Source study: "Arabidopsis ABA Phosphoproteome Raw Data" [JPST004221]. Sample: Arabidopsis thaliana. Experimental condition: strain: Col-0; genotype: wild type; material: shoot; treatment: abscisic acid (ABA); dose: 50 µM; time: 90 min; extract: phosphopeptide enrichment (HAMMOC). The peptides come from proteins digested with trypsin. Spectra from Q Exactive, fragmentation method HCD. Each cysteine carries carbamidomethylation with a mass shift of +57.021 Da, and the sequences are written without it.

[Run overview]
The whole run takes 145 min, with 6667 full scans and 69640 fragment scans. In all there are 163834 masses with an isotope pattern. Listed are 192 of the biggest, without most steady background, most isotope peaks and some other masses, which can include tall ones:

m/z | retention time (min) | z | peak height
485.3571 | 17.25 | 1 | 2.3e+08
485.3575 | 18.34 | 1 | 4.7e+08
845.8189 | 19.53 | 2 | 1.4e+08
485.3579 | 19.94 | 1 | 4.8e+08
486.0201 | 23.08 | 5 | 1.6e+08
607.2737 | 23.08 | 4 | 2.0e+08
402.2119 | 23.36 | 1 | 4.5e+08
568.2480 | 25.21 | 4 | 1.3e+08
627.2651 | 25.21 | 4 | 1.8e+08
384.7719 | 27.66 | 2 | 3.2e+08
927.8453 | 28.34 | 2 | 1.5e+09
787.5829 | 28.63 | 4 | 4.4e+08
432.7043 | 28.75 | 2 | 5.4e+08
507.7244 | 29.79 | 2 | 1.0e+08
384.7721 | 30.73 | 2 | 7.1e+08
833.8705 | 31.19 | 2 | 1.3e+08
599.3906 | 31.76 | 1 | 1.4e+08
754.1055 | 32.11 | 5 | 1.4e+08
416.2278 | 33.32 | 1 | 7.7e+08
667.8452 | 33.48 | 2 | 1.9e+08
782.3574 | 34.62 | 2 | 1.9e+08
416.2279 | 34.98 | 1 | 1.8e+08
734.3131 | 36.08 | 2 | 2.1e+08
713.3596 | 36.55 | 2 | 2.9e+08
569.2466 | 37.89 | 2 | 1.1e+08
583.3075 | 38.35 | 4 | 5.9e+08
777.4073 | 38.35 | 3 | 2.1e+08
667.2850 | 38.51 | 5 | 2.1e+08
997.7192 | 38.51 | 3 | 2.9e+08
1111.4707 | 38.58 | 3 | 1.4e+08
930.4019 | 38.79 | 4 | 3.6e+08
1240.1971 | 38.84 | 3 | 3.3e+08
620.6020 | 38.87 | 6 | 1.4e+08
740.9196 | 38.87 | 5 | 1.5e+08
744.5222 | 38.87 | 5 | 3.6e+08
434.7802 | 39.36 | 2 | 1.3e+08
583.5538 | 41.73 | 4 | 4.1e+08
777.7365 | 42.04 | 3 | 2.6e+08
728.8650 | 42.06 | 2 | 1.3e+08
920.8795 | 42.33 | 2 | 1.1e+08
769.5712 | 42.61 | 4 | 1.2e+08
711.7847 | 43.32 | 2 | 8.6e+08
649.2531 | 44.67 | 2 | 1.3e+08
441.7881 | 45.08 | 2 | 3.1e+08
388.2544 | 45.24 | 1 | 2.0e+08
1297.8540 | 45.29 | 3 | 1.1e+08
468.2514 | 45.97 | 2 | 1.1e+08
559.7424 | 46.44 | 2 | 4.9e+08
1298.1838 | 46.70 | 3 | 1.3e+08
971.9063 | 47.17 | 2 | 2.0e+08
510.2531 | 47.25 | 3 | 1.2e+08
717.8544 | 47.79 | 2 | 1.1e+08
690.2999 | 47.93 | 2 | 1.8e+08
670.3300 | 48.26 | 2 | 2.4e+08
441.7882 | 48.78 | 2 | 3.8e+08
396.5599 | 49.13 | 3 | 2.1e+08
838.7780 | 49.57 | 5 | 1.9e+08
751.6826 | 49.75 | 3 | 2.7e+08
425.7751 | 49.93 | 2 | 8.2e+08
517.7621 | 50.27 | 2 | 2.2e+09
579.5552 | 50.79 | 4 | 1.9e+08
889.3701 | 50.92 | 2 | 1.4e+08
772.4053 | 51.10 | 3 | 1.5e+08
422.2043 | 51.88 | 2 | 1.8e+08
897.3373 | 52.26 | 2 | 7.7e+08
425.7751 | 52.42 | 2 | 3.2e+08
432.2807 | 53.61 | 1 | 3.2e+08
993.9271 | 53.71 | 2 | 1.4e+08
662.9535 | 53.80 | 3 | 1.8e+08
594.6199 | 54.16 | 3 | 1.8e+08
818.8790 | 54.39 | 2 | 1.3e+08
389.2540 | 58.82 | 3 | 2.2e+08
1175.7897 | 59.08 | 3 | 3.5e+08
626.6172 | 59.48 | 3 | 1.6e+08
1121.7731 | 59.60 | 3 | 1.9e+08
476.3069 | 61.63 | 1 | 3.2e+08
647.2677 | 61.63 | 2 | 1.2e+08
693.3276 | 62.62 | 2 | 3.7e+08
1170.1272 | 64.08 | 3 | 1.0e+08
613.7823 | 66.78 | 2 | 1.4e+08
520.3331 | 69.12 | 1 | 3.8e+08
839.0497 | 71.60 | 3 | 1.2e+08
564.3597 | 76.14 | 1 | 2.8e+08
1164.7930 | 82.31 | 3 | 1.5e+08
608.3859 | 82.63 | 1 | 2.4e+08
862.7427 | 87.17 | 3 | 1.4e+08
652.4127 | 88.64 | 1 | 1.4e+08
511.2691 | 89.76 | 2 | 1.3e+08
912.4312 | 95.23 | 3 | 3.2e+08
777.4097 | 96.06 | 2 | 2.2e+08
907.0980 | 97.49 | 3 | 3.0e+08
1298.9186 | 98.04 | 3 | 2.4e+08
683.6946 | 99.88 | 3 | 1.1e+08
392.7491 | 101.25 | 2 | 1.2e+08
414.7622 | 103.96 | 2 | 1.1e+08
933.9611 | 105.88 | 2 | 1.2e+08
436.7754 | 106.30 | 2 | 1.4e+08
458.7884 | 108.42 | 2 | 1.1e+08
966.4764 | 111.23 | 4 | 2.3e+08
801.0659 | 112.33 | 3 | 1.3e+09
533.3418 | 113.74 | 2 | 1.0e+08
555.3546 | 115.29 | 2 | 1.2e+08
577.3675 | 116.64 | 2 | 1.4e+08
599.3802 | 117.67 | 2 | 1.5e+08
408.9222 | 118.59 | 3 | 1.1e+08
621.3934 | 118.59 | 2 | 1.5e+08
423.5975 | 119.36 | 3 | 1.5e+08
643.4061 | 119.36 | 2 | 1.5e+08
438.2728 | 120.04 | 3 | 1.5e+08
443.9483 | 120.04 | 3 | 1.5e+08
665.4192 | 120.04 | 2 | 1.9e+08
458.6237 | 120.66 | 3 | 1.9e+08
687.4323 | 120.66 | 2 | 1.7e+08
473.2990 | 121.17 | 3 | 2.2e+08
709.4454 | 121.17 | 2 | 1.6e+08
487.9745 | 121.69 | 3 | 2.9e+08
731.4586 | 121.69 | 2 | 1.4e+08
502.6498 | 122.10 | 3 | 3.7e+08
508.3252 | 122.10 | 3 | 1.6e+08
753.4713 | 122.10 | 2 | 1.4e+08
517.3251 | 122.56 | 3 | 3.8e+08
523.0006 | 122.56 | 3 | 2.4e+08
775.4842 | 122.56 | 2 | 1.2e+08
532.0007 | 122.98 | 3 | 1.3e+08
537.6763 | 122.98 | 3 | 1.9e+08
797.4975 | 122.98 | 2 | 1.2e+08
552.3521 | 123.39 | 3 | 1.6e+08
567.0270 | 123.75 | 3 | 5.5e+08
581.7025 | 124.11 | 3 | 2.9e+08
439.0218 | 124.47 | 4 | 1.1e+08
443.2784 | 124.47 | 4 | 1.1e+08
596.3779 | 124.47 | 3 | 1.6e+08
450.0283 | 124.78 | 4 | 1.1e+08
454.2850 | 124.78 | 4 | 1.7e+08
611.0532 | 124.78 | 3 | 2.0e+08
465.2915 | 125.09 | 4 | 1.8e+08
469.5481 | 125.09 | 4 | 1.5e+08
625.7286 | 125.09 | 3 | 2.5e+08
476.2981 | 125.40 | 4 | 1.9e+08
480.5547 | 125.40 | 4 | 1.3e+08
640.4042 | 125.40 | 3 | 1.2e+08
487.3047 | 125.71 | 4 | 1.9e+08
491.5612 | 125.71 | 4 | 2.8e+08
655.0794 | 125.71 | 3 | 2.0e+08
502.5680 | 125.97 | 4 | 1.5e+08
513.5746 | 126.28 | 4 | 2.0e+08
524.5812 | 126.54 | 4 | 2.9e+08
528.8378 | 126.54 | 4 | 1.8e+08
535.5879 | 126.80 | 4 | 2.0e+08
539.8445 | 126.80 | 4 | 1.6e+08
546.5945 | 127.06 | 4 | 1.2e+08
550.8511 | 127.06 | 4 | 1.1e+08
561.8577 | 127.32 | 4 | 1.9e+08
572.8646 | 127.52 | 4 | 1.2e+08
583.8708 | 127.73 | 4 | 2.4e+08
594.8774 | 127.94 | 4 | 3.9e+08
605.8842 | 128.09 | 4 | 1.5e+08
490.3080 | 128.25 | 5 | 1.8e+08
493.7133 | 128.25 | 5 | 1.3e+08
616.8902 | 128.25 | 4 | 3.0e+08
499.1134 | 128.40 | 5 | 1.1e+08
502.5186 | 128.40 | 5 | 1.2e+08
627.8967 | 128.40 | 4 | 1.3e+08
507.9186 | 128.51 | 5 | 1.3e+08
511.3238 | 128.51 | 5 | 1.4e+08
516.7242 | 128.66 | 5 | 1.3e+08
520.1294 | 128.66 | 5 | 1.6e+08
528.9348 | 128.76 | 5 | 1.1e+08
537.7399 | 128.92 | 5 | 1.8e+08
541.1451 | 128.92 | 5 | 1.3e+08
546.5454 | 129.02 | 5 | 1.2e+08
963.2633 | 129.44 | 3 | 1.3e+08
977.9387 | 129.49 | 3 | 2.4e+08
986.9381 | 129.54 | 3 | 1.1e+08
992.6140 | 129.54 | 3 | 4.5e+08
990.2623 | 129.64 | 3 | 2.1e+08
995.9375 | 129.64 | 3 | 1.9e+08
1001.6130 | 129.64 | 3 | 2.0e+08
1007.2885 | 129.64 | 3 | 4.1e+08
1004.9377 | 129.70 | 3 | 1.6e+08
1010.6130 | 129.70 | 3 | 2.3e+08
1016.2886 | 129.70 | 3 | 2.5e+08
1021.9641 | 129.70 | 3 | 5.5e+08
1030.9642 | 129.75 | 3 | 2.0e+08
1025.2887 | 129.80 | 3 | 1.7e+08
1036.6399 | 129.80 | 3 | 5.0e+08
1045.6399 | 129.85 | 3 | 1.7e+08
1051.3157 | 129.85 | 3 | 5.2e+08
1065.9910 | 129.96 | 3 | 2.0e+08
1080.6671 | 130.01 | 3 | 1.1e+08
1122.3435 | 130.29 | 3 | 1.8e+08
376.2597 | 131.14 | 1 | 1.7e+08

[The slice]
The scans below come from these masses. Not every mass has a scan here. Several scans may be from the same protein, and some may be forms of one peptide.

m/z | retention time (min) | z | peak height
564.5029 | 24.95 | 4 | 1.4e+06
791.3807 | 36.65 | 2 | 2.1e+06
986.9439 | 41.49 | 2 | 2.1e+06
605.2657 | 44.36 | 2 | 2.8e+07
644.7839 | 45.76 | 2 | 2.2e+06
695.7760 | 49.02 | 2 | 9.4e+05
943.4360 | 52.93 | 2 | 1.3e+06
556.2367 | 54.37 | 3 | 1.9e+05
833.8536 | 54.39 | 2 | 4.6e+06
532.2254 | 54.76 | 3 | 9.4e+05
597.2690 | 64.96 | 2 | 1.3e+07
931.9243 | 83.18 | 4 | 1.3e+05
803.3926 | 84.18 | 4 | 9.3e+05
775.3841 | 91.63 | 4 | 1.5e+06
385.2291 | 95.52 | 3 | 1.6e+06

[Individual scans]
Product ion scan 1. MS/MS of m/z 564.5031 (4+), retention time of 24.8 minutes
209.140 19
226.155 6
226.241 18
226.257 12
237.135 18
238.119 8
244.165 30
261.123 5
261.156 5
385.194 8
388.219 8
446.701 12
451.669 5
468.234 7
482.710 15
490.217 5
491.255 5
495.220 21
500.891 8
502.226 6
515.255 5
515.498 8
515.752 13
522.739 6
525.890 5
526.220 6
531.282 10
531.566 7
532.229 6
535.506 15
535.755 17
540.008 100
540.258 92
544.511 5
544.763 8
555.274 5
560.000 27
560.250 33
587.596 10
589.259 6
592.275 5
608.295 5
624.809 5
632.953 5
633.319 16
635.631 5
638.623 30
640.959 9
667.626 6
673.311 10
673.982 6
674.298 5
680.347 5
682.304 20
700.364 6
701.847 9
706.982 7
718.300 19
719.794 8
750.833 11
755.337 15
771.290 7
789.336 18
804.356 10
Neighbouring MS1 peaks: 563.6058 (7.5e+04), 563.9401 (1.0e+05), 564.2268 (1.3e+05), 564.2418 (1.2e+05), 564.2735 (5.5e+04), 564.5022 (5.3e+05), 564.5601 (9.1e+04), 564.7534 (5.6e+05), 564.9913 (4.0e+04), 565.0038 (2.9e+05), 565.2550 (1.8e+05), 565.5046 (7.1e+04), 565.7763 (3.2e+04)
Labelled peaks: 244.165: y2 | 680.347: y5 | 682.304: y11²⁺ | 750.833: y12²⁺ | 500.891: y12³⁺ | 587.596: y14³⁺ | 237.135: b2 | 495.220: b4 | 592.275: b5 | 755.337: b6 | 446.701: b7²⁺ | 490.217: b8²⁺ | 719.794: b12²⁺ | 525.890: b13³⁺ | 226.155: y2-H2O | 633.319: y11-H3PO4²⁺ | 701.847: y12-H3PO4²⁺ | 209.140: a2 | 540.008: precursor-H3PO4⁴⁺ | 560.000: precursor-H2O⁴⁺ | 560.250: precursor-NH3⁴⁺ | 261.123: int PY | 526.220: b13³⁺+i | 540.258: precursor-H3PO4⁴⁺+i
Best candidate: HVEEPYHSSENEHLRS[Phospho]PK
Match confidence: near certain, 98%
From: PTI1-like tyrosine-protein kinase 3 (PTI13, B9DFG5)

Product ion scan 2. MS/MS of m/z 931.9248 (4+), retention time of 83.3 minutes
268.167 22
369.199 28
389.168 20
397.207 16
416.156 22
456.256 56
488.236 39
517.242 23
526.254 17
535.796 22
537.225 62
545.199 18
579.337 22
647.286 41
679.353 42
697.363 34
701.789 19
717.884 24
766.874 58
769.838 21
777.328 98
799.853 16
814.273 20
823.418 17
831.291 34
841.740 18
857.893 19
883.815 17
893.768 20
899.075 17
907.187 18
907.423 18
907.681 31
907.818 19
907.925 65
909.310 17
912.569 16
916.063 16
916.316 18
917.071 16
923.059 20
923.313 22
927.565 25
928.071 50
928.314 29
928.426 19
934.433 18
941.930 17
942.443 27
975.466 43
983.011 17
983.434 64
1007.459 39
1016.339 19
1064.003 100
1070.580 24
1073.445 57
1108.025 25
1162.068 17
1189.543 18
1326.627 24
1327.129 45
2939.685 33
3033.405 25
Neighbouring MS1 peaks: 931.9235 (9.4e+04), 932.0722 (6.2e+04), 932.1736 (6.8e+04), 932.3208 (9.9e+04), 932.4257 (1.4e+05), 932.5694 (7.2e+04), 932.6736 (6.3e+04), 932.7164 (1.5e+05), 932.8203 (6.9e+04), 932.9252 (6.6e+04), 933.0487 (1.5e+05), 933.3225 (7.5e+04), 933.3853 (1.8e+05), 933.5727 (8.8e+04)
Labelled peaks: 369.199: y3 | 579.337: y5 | 1073.445: y9 | 537.225: y9²⁺ | 701.789: y12²⁺ | 799.853: y14²⁺ | 857.893: b15²⁺ | 941.930: b17²⁺ | 1007.459: b18²⁺ | 1064.003: b19²⁺ | 1162.068: b21²⁺ | 841.740: b23³⁺ | 1326.627: b24²⁺ | 975.466: y9-H3PO4 | 488.236: y9-H3PO4²⁺ | 777.328: b6-H2O | 389.168: b6-H2O²⁺ | 907.423: precursor-H3PO4⁴⁺ | 268.167: int PVA | 397.207: int PVAE | 526.254: int PVAEE | 907.681: precursor-H3PO4⁴⁺+i | 907.925: precursor-H3PO4⁴⁺+2i | 1327.129: b24²⁺+i
Best candidate: YEEMNKPSAPLTSHEPAMIPVAEEPDDS[Phospho]PIHGR
Match confidence: very likely, 90%
From: TOM1-like protein 1 (TOL1, Q9LFL3)

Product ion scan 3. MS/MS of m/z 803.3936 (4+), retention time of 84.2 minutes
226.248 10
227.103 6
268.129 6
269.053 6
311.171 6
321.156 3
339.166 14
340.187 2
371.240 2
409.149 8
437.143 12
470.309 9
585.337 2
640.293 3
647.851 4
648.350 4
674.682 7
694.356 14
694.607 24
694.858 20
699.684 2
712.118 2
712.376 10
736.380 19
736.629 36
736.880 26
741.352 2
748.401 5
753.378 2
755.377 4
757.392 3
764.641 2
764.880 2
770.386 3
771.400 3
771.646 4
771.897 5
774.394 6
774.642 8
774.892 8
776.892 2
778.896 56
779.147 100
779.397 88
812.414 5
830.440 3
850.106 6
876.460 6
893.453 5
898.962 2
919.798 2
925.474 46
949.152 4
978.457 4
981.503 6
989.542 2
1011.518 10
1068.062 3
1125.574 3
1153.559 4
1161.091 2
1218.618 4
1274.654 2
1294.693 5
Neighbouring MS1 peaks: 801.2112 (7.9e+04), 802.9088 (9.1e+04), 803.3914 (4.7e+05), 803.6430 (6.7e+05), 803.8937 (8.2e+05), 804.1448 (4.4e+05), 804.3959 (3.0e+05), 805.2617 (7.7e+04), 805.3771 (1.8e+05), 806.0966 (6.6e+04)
Labelled peaks: 371.240: y3 | 470.309: y4 | 585.337: y5 | 748.401: y6 | 876.460: y7 | 989.542: y8 | 1294.693: y11 | 647.851: y11²⁺ | 712.376: y12²⁺ | 830.440: y14²⁺ | 898.962: y15²⁺ | 1011.518: y17²⁺ | 674.682: y17³⁺ | 1068.062: y18²⁺ | 1125.574: y19²⁺ | 1161.091: y20²⁺ | 774.394: y20³⁺ | 812.414: y21³⁺ | 1274.654: y22²⁺ | 850.106: y22³⁺ | 925.474: y24³⁺ | 949.152: y25³⁺ | 712.118: y25⁴⁺ | 981.503: y26³⁺ | 736.380: y26⁴⁺ | 269.053: b2 | 437.143: b4 | 771.897: y13-H2O²⁺ | 268.129: b3-H3PO4 | 339.166: b4-H3PO4 | 978.457: b10-H3PO4 | 776.892: b15-H3PO4²⁺ | 409.149: a4 | 778.896: precursor-H3PO4⁴⁺ | 340.187: int PEL | 640.293: int PELNAD | 648.350: y11²⁺+i | 736.629: y26⁴⁺+i | 736.880: y26⁴⁺+2i | 779.147: precursor-H3PO4⁴⁺+i | 779.397: precursor-H3PO4⁴⁺+2i
Best candidate: ST[Phospho]PAPELNADLPQHVHEPAHIQYDVPVR
Match confidence: likely, 65%
Not ruled out: S[Phospho]TPAPELNADLPQHVHEPAHIQYDVPVR, long shot, 35%
The doubt is over which residue is modified.
From: TOM1-like protein 1 (TOL1, Q9LFL3)

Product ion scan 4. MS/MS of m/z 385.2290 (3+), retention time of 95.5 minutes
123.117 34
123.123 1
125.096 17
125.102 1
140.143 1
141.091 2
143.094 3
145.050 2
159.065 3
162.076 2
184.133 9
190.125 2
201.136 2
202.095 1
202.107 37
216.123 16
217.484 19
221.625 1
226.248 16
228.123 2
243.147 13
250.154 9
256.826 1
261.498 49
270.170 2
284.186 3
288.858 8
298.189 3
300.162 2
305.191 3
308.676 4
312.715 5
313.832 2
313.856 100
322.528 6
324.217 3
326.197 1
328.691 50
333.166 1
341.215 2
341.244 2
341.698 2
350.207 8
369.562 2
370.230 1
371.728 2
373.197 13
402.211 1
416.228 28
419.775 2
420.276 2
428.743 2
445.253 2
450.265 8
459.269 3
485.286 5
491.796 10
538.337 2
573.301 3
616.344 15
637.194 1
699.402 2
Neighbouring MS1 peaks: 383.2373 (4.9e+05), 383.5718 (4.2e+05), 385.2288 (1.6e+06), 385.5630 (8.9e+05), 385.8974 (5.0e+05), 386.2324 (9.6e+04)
Labelled peaks: none
Best candidate: no peptide assigned

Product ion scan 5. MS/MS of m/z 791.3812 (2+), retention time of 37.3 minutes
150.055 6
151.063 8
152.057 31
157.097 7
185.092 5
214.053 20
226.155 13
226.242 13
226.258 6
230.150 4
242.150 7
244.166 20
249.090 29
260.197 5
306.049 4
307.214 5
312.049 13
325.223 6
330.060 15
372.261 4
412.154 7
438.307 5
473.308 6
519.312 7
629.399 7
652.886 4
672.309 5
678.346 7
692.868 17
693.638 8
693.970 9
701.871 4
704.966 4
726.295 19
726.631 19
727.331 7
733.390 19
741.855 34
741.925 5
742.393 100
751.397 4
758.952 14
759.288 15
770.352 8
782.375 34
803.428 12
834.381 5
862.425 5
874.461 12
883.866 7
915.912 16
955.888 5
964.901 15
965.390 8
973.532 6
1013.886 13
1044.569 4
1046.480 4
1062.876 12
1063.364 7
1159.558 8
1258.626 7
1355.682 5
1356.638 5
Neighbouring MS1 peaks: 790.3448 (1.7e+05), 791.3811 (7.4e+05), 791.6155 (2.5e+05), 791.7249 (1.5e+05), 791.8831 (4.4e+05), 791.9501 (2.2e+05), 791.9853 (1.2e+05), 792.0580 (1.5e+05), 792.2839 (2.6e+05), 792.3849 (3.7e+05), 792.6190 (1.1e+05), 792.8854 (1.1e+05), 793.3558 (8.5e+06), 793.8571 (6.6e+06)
Labelled peaks: 803.428: y8 | 874.461: y9 | 973.532: y10 | 1044.569: y11 | 742.393: precursor-H3PO4²⁺ | 782.375: precursor-H2O²⁺ | 242.150: int AVA
Best candidate: PTS[Phospho]ATAVAPSTGSVQK
Match confidence: toss-up, 40%
Not ruled out: PTSAT[Phospho]AVAPSTGSVQK, long shot, 30%; PT[Phospho]SATAVAPSTGSVQK, long shot, 20%
The doubt is over which residue is modified.
From: Peptide methionine sulfoxide reductase B9 (MSRB9, Q84JT6)

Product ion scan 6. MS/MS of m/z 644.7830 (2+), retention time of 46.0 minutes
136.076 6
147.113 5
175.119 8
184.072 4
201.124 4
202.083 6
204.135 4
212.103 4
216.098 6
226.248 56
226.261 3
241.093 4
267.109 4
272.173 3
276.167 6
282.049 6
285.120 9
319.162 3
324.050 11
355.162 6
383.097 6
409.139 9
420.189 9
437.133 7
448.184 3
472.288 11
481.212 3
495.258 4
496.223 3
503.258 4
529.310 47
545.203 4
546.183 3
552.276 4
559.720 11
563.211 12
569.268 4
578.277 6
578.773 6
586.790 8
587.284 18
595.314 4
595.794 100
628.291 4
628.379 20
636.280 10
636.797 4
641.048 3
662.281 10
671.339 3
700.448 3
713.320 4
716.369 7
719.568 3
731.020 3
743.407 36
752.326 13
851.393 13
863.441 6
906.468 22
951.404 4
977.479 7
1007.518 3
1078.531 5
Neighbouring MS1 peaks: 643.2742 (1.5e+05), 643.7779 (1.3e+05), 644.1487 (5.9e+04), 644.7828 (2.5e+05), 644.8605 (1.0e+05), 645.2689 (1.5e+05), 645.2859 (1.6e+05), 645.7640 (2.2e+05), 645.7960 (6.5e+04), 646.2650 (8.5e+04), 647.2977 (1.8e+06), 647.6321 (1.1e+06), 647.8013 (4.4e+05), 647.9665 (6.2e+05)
Labelled peaks: 175.119: y1 | 276.167: y2 | 472.288: y4 | 529.310: y5 | 628.379: y6 | 743.407: y7 | 906.468: y8 | 1007.518: y9 | 282.049: b2 | 383.097: b3 | 495.258: y9-H2O²⁺ | 552.276: y10-H2O²⁺ | 184.072: b2-H3PO4 | 285.120: b3-H3PO4 | 448.184: b4-H3PO4 | 563.211: b5-H3PO4 | 662.281: b6-H3PO4 | 595.794: precursor-H3PO4²⁺ | 201.124: int VT | 216.098: int NT | 136.076: imm. Y
Best candidate: S[Phospho]NTYDVGPVTR
Match confidence: likely, 70%
Not ruled out: SNT[Phospho]YDVGPVTR, long shot, 30%
The doubt is over which residue is modified.
From: SUN domain-containing protein 2 (SUN2, Q9SG79)
Probably co-isolated: NPTNFNVDNVR, charge 2, m/z 645.32; its peaks: 212.103: b2 | 503.258: y4 | 716.369: y6 | 863.441: y7 | 977.479: y8 | 1078.531: y9

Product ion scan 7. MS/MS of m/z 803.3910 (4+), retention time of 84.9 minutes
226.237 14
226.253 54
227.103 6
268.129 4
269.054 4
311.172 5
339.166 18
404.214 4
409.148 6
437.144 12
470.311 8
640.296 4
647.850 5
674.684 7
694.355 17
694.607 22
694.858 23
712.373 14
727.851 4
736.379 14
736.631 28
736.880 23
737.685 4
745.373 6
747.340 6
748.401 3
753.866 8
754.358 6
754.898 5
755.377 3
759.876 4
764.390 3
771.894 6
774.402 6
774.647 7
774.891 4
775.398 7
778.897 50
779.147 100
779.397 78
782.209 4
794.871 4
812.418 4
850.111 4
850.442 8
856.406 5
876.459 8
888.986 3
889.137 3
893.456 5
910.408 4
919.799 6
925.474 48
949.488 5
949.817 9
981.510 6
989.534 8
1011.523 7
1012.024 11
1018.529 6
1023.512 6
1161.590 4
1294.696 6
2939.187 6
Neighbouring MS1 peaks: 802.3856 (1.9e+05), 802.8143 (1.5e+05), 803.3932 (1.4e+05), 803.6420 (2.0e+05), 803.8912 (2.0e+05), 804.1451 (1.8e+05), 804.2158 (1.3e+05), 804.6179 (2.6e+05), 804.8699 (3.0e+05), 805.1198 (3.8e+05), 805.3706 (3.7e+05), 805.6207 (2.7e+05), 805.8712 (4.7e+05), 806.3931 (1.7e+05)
Labelled peaks: 470.311: y4 | 748.401: y6 | 876.459: y7 | 1294.696: y11 | 647.850: y11²⁺ | 712.373: y12²⁺ | 1011.523: y17²⁺ | 674.684: y17³⁺ | 774.402: y20³⁺ | 812.418: y21³⁺ | 850.111: y22³⁺ | 925.474: y24³⁺ | 981.510: y26³⁺ | 736.379: y26⁴⁺ | 269.054: b2 | 437.144: b4 | 771.894: y13-H2O²⁺ | 268.129: b3-H3PO4 | 339.166: b4-H3PO4 | 409.148: a4 | 778.897: precursor-H3PO4⁴⁺ | 640.296: int PELNAD | 736.631: y26⁴⁺+i | 736.880: y26⁴⁺+2i | 779.147: precursor-H3PO4⁴⁺+i | 779.397: precursor-H3PO4⁴⁺+2i | 850.442: y22³⁺+i | 1012.024: y17²⁺+i
Best candidate: ST[Phospho]PAPELNADLPQHVHEPAHIQYDVPVR
Match confidence: toss-up, 50%
Not ruled out: S[Phospho]TPAPELNADLPQHVHEPAHIQYDVPVR, toss-up, 40%
The doubt is over which residue is modified.
From: TOM1-like protein 1 (TOL1, Q9LFL3)

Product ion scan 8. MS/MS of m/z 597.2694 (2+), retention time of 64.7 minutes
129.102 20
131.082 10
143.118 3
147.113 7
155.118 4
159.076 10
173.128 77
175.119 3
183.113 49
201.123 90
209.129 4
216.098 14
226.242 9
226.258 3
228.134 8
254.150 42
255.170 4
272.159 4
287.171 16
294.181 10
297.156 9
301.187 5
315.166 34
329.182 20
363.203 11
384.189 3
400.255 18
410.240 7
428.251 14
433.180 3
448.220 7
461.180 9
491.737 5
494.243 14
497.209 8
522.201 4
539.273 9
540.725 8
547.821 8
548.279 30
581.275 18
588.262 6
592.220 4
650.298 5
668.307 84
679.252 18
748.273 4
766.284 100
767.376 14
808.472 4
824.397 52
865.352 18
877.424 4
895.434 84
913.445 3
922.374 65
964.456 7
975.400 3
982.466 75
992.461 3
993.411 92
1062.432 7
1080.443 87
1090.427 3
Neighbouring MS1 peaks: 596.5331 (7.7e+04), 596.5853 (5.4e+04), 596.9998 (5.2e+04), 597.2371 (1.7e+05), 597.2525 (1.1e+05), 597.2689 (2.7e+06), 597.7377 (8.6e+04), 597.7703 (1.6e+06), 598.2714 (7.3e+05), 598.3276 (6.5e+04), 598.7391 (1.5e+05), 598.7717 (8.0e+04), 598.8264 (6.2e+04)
Labelled peaks: 147.113: y1 | 294.181: y2 | 461.180: y3 | 592.220: y4 | 679.252: y5 | 766.284: y6 | 865.352: y7 | 433.180: y7²⁺ | 922.374: y8 | 993.411: y9 | 497.209: y9²⁺ | 1080.443: y10 | 540.725: y10²⁺ | 201.123: b2 | 272.159: b3 | 329.182: b4 | 428.251: b5 | 129.102: y1-H2O | 363.203: y3-H3PO4 | 494.243: y4-H3PO4 | 581.275: y5-H3PO4 | 668.307: y6-H3PO4 | 748.273: y6-H2O | 767.376: y7-H3PO4 | 384.189: y7-H3PO4²⁺ | 824.397: y8-H3PO4 | 895.434: y9-H3PO4 | 975.400: y9-H2O | 448.220: y9-H3PO4²⁺ | 982.466: y10-H3PO4 | 1062.432: y10-H2O | 491.737: y10-H3PO4²⁺ | 183.113: b2-H2O | 254.150: b3-H2O | 410.240: b5-H2O | 173.128: a2 | 301.187: a4 | 400.255: a5 | 548.279: precursor-H3PO4²⁺ | 588.262: precursor-H2O²⁺ | 131.082: int SA-CO | 159.076: int SA | 216.098: int SAG | 228.134: int AGV | 315.166: int SAGV
Best candidate: ISAGVSSMS[Phospho]FK
Match confidence: near certain, 99%
From: TOM1-like protein 1 (TOL1, Q9LFL3)

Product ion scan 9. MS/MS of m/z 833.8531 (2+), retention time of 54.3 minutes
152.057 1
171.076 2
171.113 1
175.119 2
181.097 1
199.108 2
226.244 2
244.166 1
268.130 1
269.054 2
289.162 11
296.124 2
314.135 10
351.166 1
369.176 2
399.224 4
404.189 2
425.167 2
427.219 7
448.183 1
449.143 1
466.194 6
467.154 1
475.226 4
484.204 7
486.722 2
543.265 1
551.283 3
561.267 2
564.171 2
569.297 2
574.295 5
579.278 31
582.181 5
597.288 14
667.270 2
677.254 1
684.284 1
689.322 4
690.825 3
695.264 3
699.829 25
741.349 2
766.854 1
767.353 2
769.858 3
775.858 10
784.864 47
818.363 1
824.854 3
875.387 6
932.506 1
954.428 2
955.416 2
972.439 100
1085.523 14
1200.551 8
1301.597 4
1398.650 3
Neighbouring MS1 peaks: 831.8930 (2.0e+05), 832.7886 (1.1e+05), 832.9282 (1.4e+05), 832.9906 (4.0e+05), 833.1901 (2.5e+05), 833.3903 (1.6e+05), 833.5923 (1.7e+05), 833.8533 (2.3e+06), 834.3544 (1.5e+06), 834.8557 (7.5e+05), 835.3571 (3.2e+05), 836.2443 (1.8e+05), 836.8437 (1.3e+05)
Labelled peaks: 175.119: y1 | 289.162: y2 | 404.189: y3 | 475.226: y4 | 574.295: y5 | 689.322: y6 | 818.363: y7 | 875.387: y8 | 972.439: y9 | 486.722: y9²⁺ | 1085.523: y10 | 543.265: y10²⁺ | 1200.551: y11 | 1301.597: y12 | 1398.650: y13 | 699.829: y13²⁺ | 269.054: b2 | 467.154: b4 | 582.181: b5 | 695.264: b6 | 954.428: y9-H2O | 955.416: y9-NH3 | 690.825: y13-H2O²⁺ | 741.349: y14-H3PO4²⁺ | 171.076: b2-H3PO4 | 268.130: b3-H3PO4 | 369.176: b4-H3PO4 | 449.143: b4-H2O | 484.204: b5-H3PO4 | 564.171: b5-H2O | 597.288: b6-H3PO4 | 677.254: b6-H2O | 667.270: a6 | 784.864: precursor-H3PO4²⁺ | 824.854: precursor-H2O²⁺ | 171.113: int VA | 181.097: int PT-H2O | 199.108: int PT | 296.124: int PTD-H2O | 314.135: int PTD | 427.219: int PTDL
Best candidate: ST[Phospho]PTDLPGEDVADNR
Match confidence: very likely, 95%
From: NADP-dependent malic enzyme 2 (NADP-ME2, Q9LYG3)

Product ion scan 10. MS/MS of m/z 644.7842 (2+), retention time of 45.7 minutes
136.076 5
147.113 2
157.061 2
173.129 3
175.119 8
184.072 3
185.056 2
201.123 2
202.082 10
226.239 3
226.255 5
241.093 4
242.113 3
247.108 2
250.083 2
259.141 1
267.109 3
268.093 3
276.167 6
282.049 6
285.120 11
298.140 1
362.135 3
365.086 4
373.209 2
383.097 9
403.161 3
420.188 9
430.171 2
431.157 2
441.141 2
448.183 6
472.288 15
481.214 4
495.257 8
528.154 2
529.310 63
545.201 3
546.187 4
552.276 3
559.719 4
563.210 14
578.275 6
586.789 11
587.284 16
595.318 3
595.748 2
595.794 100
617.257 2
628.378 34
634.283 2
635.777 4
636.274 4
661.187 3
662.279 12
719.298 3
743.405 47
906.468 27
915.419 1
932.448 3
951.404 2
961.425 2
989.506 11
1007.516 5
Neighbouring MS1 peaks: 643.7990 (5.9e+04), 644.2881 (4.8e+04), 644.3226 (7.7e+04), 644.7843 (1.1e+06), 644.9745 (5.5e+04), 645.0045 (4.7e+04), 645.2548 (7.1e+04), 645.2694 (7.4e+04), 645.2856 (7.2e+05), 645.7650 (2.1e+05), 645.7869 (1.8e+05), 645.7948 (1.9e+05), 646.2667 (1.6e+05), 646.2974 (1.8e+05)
Labelled peaks: 175.119: y1 | 276.167: y2 | 472.288: y4 | 529.310: y5 | 628.378: y6 | 743.405: y7 | 906.468: y8 | 202.082: b2 | 383.097: b3 | 661.187: b5 | 259.141: y2-NH3 | 989.506: y9-H3PO4 | 495.257: y9-H3PO4²⁺ | 552.276: y10-H3PO4²⁺ | 184.072: b2-H2O | 185.056: b2-NH3 | 285.120: b3-H3PO4 | 365.086: b3-H2O | 448.183: b4-H3PO4 | 528.154: b4-H2O | 563.210: b5-H3PO4 | 662.279: b6-H3PO4 | 719.298: b7-H3PO4 | 915.419: b9-H3PO4 | 595.794: precursor-H3PO4²⁺ | 635.777: precursor-H2O²⁺ | 636.274: precursor-NH3²⁺ | 173.129: int VT-CO | 201.123: int VT | 136.076: imm. Y
Best candidate: SNT[Phospho]YDVGPVTR
Match confidence: toss-up, 60%
Not ruled out: S[Phospho]NTYDVGPVTR, long shot, 35%
The doubt is over which residue is modified.
From: SUN domain-containing protein 2 (SUN2, Q9SG79)

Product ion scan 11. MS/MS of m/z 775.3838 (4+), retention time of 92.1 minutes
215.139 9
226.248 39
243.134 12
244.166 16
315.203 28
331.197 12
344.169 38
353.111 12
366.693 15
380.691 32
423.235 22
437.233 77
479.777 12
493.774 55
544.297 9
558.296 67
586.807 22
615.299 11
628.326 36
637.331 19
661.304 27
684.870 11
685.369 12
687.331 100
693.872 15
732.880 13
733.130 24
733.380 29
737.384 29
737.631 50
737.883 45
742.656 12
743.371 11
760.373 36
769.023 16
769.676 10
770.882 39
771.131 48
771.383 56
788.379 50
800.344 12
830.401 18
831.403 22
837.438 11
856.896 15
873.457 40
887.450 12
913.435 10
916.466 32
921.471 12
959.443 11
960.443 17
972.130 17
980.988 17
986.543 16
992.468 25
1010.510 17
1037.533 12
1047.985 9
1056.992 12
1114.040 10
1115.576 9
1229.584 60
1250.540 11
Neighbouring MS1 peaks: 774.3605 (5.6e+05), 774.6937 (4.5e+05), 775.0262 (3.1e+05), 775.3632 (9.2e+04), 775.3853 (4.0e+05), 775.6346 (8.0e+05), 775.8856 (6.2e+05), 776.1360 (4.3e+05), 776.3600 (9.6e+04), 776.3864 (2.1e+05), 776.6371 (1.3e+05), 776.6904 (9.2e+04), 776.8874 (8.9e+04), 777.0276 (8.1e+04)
Labelled peaks: 856.896: y16²⁺ | 913.435: y17²⁺ | 992.468: y19²⁺ | 1056.992: y20²⁺ | 972.130: y27³⁺ | 661.304: b6 | 760.373: b7 | 380.691: b7²⁺ | 873.457: b8 | 437.233: b8²⁺ | 986.543: b9 | 493.774: b9²⁺ | 1115.576: b10 | 558.296: b10²⁺ | 586.807: b11²⁺ | 637.331: b12²⁺ | 693.872: b13²⁺ | 315.203: y3-H3PO4 | 1047.985: y20-H2O²⁺ | 628.326: b12-H2O²⁺ | 684.870: b13-H2O²⁺ | 244.166: a3 | 770.882: precursor-H2O⁴⁺ | 771.131: precursor-NH3⁴⁺ | 215.139: int TL | 243.134: int LE | 685.369: b13-H2O²⁺+i | 771.383: precursor-NH3⁴⁺+i
Best candidate: ALSDHHVILEGTLLKPNM[Oxidation]VTPGSDSGS[Phospho]KV
Match confidence: long shot, 30%
Not ruled out: ALSDHHVILEGTLLKPNM[Oxidation]VTPGSDS[Phospho]GSKV, long shot, 25%; ALSDHHVILEGTLLKPNM[Oxidation]VTPGS[Phospho]DSGSKV, long shot, 20%; ALSDHHVILEGTLLKPNM[Oxidation]VT[Phospho]PGSDSGSKV, long shot, 10%
The doubt is over which residue is modified.
From: Fructose-bisphosphate aldolase 4, cytosolic (FBA4, F4KGQ0)

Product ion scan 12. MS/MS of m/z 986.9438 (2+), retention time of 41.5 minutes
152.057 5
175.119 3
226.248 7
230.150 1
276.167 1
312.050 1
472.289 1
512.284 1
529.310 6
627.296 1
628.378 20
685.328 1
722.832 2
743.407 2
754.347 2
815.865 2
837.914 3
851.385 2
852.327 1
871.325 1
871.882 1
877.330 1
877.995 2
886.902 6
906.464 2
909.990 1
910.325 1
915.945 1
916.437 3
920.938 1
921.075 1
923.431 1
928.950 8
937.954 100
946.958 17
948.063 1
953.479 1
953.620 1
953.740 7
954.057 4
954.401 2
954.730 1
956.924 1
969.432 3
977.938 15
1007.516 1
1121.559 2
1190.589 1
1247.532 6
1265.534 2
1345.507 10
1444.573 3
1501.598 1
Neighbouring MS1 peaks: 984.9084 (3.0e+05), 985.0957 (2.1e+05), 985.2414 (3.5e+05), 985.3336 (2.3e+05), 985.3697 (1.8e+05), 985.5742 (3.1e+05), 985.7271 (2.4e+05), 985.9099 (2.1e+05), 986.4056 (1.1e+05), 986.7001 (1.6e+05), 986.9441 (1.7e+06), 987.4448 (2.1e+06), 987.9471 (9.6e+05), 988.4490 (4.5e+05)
Labelled peaks: 175.119: y1 | 276.167: y2 | 472.289: y4 | 529.310: y5 | 628.378: y6 | 743.407: y7 | 906.464: y8 | 1007.516: y9 | 1121.559: y10 | 722.832: y12²⁺ | 815.865: y14²⁺ | 851.385: y15²⁺ | 886.902: y16²⁺ | 685.328: b7 | 852.327: b8 | 1345.507: b12 | 1444.573: b13 | 1501.598: b14 | 512.284: y5-NH3 | 1190.589: y11-H3PO4 | 837.914: y16-H3PO4²⁺ | 754.347: b8-H3PO4 | 969.432: b10-H3PO4 | 1247.532: b12-H3PO4 | 937.954: precursor-H3PO4²⁺ | 977.938: precursor-H2O²⁺
Best candidate: AEAAGERS[Phospho]NTYDVGPVTR
Match confidence: near certain, 99%
From: SUN domain-containing protein 2 (SUN2, Q9SG79)

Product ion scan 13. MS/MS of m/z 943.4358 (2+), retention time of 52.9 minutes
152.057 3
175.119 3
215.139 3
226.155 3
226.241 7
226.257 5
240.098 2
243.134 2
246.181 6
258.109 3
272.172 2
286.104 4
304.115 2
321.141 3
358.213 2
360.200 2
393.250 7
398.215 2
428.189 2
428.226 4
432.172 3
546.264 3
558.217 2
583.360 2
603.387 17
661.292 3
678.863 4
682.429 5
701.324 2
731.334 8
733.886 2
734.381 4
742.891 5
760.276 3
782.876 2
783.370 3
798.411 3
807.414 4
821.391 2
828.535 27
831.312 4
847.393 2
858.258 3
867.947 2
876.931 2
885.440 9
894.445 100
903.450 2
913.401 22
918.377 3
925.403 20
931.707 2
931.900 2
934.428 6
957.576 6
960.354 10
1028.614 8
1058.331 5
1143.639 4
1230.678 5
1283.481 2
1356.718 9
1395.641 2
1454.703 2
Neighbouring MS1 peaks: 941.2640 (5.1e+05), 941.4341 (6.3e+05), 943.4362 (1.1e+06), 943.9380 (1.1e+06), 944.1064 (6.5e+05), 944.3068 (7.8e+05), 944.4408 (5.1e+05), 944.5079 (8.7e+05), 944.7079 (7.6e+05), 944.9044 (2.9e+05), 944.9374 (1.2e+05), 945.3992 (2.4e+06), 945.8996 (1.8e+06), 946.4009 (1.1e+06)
Labelled peaks: 246.181: y2 | 393.250: y3 | 603.387: y5 | 828.535: y7 | 957.576: y8 | 1028.614: y9 | 1143.639: y10 | 1230.678: y11 | 1454.703: y13 | 304.115: b3 | 432.172: b4 | 858.258: b8 | 1058.331: b10 | 1283.481: b12 | 1356.718: y13-H3PO4 | 678.863: y13-H3PO4²⁺ | 742.891: y14-H3PO4²⁺ | 782.876: y14-H2O²⁺ | 783.370: y14-NH3²⁺ | 807.414: y15-H3PO4²⁺ | 847.393: y15-H2O²⁺ | 286.104: b3-H2O | 558.217: b6-H3PO4 | 760.276: b8-H3PO4 | 831.312: b9-H3PO4 | 960.354: b10-H3PO4 | 1395.641: b14-H3PO4 | 821.391: b16-H3PO4²⁺ | 894.445: precursor-H3PO4²⁺ | 934.428: precursor-H2O²⁺ | 226.155: int PK | 240.098: int EQ-H2O | 258.109: int EQ | 358.213: int PIF | 583.360: int PKPIF | 682.429: int PKPIFV
Best candidate: SSEQGS[Phospho]SDAEPKPIFVK
Match confidence: near certain, 98%
From: CHD3-type chromatin-remodeling factor PICKLE (PKL, Q9S775)

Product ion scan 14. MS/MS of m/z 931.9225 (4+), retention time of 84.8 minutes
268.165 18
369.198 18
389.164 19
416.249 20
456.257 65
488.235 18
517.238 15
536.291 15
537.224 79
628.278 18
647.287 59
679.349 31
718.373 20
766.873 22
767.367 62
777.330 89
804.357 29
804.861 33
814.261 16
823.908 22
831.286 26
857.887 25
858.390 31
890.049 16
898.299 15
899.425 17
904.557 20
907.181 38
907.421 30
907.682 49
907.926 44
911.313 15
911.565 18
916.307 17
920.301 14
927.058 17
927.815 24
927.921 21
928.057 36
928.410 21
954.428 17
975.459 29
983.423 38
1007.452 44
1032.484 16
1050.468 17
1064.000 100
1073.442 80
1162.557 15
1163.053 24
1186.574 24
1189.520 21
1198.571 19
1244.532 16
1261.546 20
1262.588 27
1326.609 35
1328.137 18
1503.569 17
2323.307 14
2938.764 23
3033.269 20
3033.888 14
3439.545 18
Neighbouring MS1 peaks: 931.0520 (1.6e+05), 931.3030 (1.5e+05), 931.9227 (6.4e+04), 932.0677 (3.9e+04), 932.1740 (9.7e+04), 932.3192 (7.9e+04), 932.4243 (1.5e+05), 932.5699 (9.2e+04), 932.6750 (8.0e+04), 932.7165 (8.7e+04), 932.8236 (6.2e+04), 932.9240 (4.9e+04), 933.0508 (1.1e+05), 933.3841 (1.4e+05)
The same precursor as scan 2. Shared peaks include scan 2's b15²⁺, b18²⁺, b19²⁺, b24²⁺, y3, y9 and y9²⁺.
Labelled peaks: 369.198: y3 | 1073.442: y9 | 537.224: y9²⁺ | 1050.468: b9 | 857.887: b15²⁺ | 1007.452: b18²⁺ | 1064.000: b19²⁺ | 1326.609: b24²⁺ | 975.459: y9-H3PO4 | 488.235: y9-H3PO4²⁺ | 777.330: b6-H2O | 389.164: b6-H2O²⁺ | 907.421: precursor-H3PO4⁴⁺ | 268.165: int PVA | 858.390: b15²⁺+i
Best candidate: YEEMNKPSAPLTSHEPAMIPVAEEPDDS[Phospho]PIHGR
Match confidence: toss-up, 60%
Not ruled out: other, toss-up, 40%
From: TOM1-like protein 1 (TOL1, Q9LFL3), if the peptide is right

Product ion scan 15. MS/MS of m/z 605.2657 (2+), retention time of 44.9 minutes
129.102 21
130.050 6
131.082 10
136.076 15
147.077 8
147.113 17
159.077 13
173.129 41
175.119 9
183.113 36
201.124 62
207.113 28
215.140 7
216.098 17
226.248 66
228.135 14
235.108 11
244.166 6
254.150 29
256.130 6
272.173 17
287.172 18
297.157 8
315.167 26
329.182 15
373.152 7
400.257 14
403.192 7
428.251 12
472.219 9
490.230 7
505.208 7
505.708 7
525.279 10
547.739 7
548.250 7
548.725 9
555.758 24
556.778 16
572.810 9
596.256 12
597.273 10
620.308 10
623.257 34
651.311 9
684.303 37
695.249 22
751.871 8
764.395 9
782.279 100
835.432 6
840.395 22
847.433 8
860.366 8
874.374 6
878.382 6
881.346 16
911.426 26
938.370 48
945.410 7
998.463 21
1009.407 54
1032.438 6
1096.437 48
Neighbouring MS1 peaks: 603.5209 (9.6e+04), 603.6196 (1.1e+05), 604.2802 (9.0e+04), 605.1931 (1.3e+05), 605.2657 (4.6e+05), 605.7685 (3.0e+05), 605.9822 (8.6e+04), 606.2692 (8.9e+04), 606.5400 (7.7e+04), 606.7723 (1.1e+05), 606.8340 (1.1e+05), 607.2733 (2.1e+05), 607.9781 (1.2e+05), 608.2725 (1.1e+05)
Compared with scan 8, this peptide measures about 15.99 Da heavier. The peaks in common include that scan's b2, b4, b5 and y1. Shifted by that mass: scan 8's y5 to 695.249, y6 to 782.279, y7 to 881.346, y8 to 938.370, y9 to 1009.407.
Labelled peaks: 147.113: y1 | 695.249: y5 | 782.279: y6 | 881.346: y7 | 938.370: y8 | 1009.407: y9 | 505.208: y9²⁺ | 1096.437: y10 | 548.725: y10²⁺ | 201.124: b2 | 329.182: b4 | 428.251: b5 | 129.102: y1-H2O | 597.273: y5-H3PO4 | 684.303: y6-H3PO4 | 840.395: y8-H3PO4 | 874.374: y8-CH4SO | 911.426: y9-H3PO4 | 945.410: y9-CH4SO | 998.463: y10-H3PO4 | 1032.438: y10-CH4SO | 183.113: b2-H2O | 254.150: b3-H2O | 173.129: a2 | 244.166: a3 | 400.257: a5 | 596.256: precursor-H2O²⁺ | 131.082: int SA-CO | 159.077: int SA | 216.098: int SAG | 228.135: int AGV | 315.167: int SAGV | 505.708: y9²⁺+i
Best candidate: ISAGVSSM[Oxidation]S[Phospho]FK
Match confidence: likely, 70%
Not ruled out: ISAGVSS[Phospho]M[Oxidation]SFK, long shot, 30%
The doubt is over which residue is modified.
From: TOM1-like protein 1 (TOL1, Q9LFL3)

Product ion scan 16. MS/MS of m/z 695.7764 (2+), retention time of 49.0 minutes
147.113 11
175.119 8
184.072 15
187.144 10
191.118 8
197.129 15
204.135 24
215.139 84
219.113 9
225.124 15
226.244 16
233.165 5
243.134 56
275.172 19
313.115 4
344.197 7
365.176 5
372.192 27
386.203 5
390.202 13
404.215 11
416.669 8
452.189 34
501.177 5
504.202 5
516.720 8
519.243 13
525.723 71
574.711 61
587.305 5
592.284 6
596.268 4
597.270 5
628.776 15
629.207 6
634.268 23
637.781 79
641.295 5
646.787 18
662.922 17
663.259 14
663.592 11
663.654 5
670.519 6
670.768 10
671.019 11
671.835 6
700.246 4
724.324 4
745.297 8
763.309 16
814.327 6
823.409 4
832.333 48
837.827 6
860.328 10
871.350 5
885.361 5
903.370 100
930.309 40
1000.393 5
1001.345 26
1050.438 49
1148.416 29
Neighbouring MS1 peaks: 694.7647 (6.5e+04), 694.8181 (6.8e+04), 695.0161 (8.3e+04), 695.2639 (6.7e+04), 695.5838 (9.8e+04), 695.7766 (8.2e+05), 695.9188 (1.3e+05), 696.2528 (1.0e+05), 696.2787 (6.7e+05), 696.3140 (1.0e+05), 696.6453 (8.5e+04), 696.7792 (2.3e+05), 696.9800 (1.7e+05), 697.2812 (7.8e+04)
Labelled peaks: 147.113: y1 | 204.135: y2 | 275.172: y3 | 404.215: y4 | 519.243: y5 | 634.268: y6 | 763.309: y7 | 930.309: y8 | 1001.345: y9 | 501.177: y9²⁺ | 1148.416: y10 | 574.711: y10²⁺ | 243.134: b2 | 390.202: b3 | 386.203: y4-H2O | 745.297: y7-H2O | 832.333: y8-H3PO4 | 416.669: y8-H3PO4²⁺ | 903.370: y9-H3PO4 | 452.189: y9-H3PO4²⁺ | 1050.438: y10-H3PO4 | 525.723: y10-H3PO4²⁺ | 225.124: b2-H2O | 372.192: b3-H2O | 215.139: a2 | 646.787: precursor-H3PO4²⁺ | 191.118: int FA-CO | 219.113: int FA
Best candidate: ELFAS[Phospho]EDDEAGK
Match confidence: near certain, 99%
From: CHD3-type chromatin-remodeling factor PICKLE (PKL, Q9S775)

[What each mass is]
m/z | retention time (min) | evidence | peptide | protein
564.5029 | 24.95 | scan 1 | HVEEPYHSSENEHLRS[Phospho]PK | PTI13
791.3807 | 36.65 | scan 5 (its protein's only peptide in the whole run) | PTS[Phospho]ATAVAPSTGSVQK (site uncertain) | MSRB9 (rests on one peptide)
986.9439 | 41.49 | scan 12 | AEAAGERS[Phospho]NTYDVGPVTR | SUN2
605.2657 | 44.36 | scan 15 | ISAGVSSM[Oxidation]S[Phospho]FK (site uncertain) | TOL1
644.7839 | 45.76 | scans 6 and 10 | S[Phospho]NTYDVGPVTR (site uncertain) | SUN2
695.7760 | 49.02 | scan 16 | ELFAS[Phospho]EDDEAGK | PKL
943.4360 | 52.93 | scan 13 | SSEQGS[Phospho]SDAEPKPIFVK | PKL
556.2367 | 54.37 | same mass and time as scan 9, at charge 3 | ST[Phospho]PTDLPGEDVADNR | NADP-ME2
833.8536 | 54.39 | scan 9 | ST[Phospho]PTDLPGEDVADNR | NADP-ME2
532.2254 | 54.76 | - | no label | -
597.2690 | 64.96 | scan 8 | ISAGVSSMS[Phospho]FK | TOL1
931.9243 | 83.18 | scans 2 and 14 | YEEMNKPSAPLTSHEPAMIPVAEEPDDS[Phospho]PIHGR | TOL1
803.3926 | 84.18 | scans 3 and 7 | ST[Phospho]PAPELNADLPQHVHEPAHIQYDVPVR (site uncertain) | TOL1
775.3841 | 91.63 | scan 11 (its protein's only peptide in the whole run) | ALSDHHVILEGTLLKPNM[Oxidation]VTPGSDSGS[Phospho]KV (site uncertain) | FBA4 (rests on one peptide)
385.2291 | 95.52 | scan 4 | no label | -

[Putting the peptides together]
- Scans 2, 3, 7, 8 and 15: 3 peptides of TOM1-like protein 1 (TOL1, Q9LFL3). These scans cover residues 27-37, 199-226 and 310-342 of its 407 residues. Scan 14 may belong here too.
- Scans 6, 10 and 12: 2 peptides of SUN domain-containing protein 2 (SUN2, Q9SG79). These scans cover residues 56-73 of its 455 residues.
- Scans 13 and 16: 2 peptides of CHD3-type chromatin-remodeling factor PICKLE (PKL, Q9S775). These scans cover residues 113-129 and 767-778 of its 1384 residues.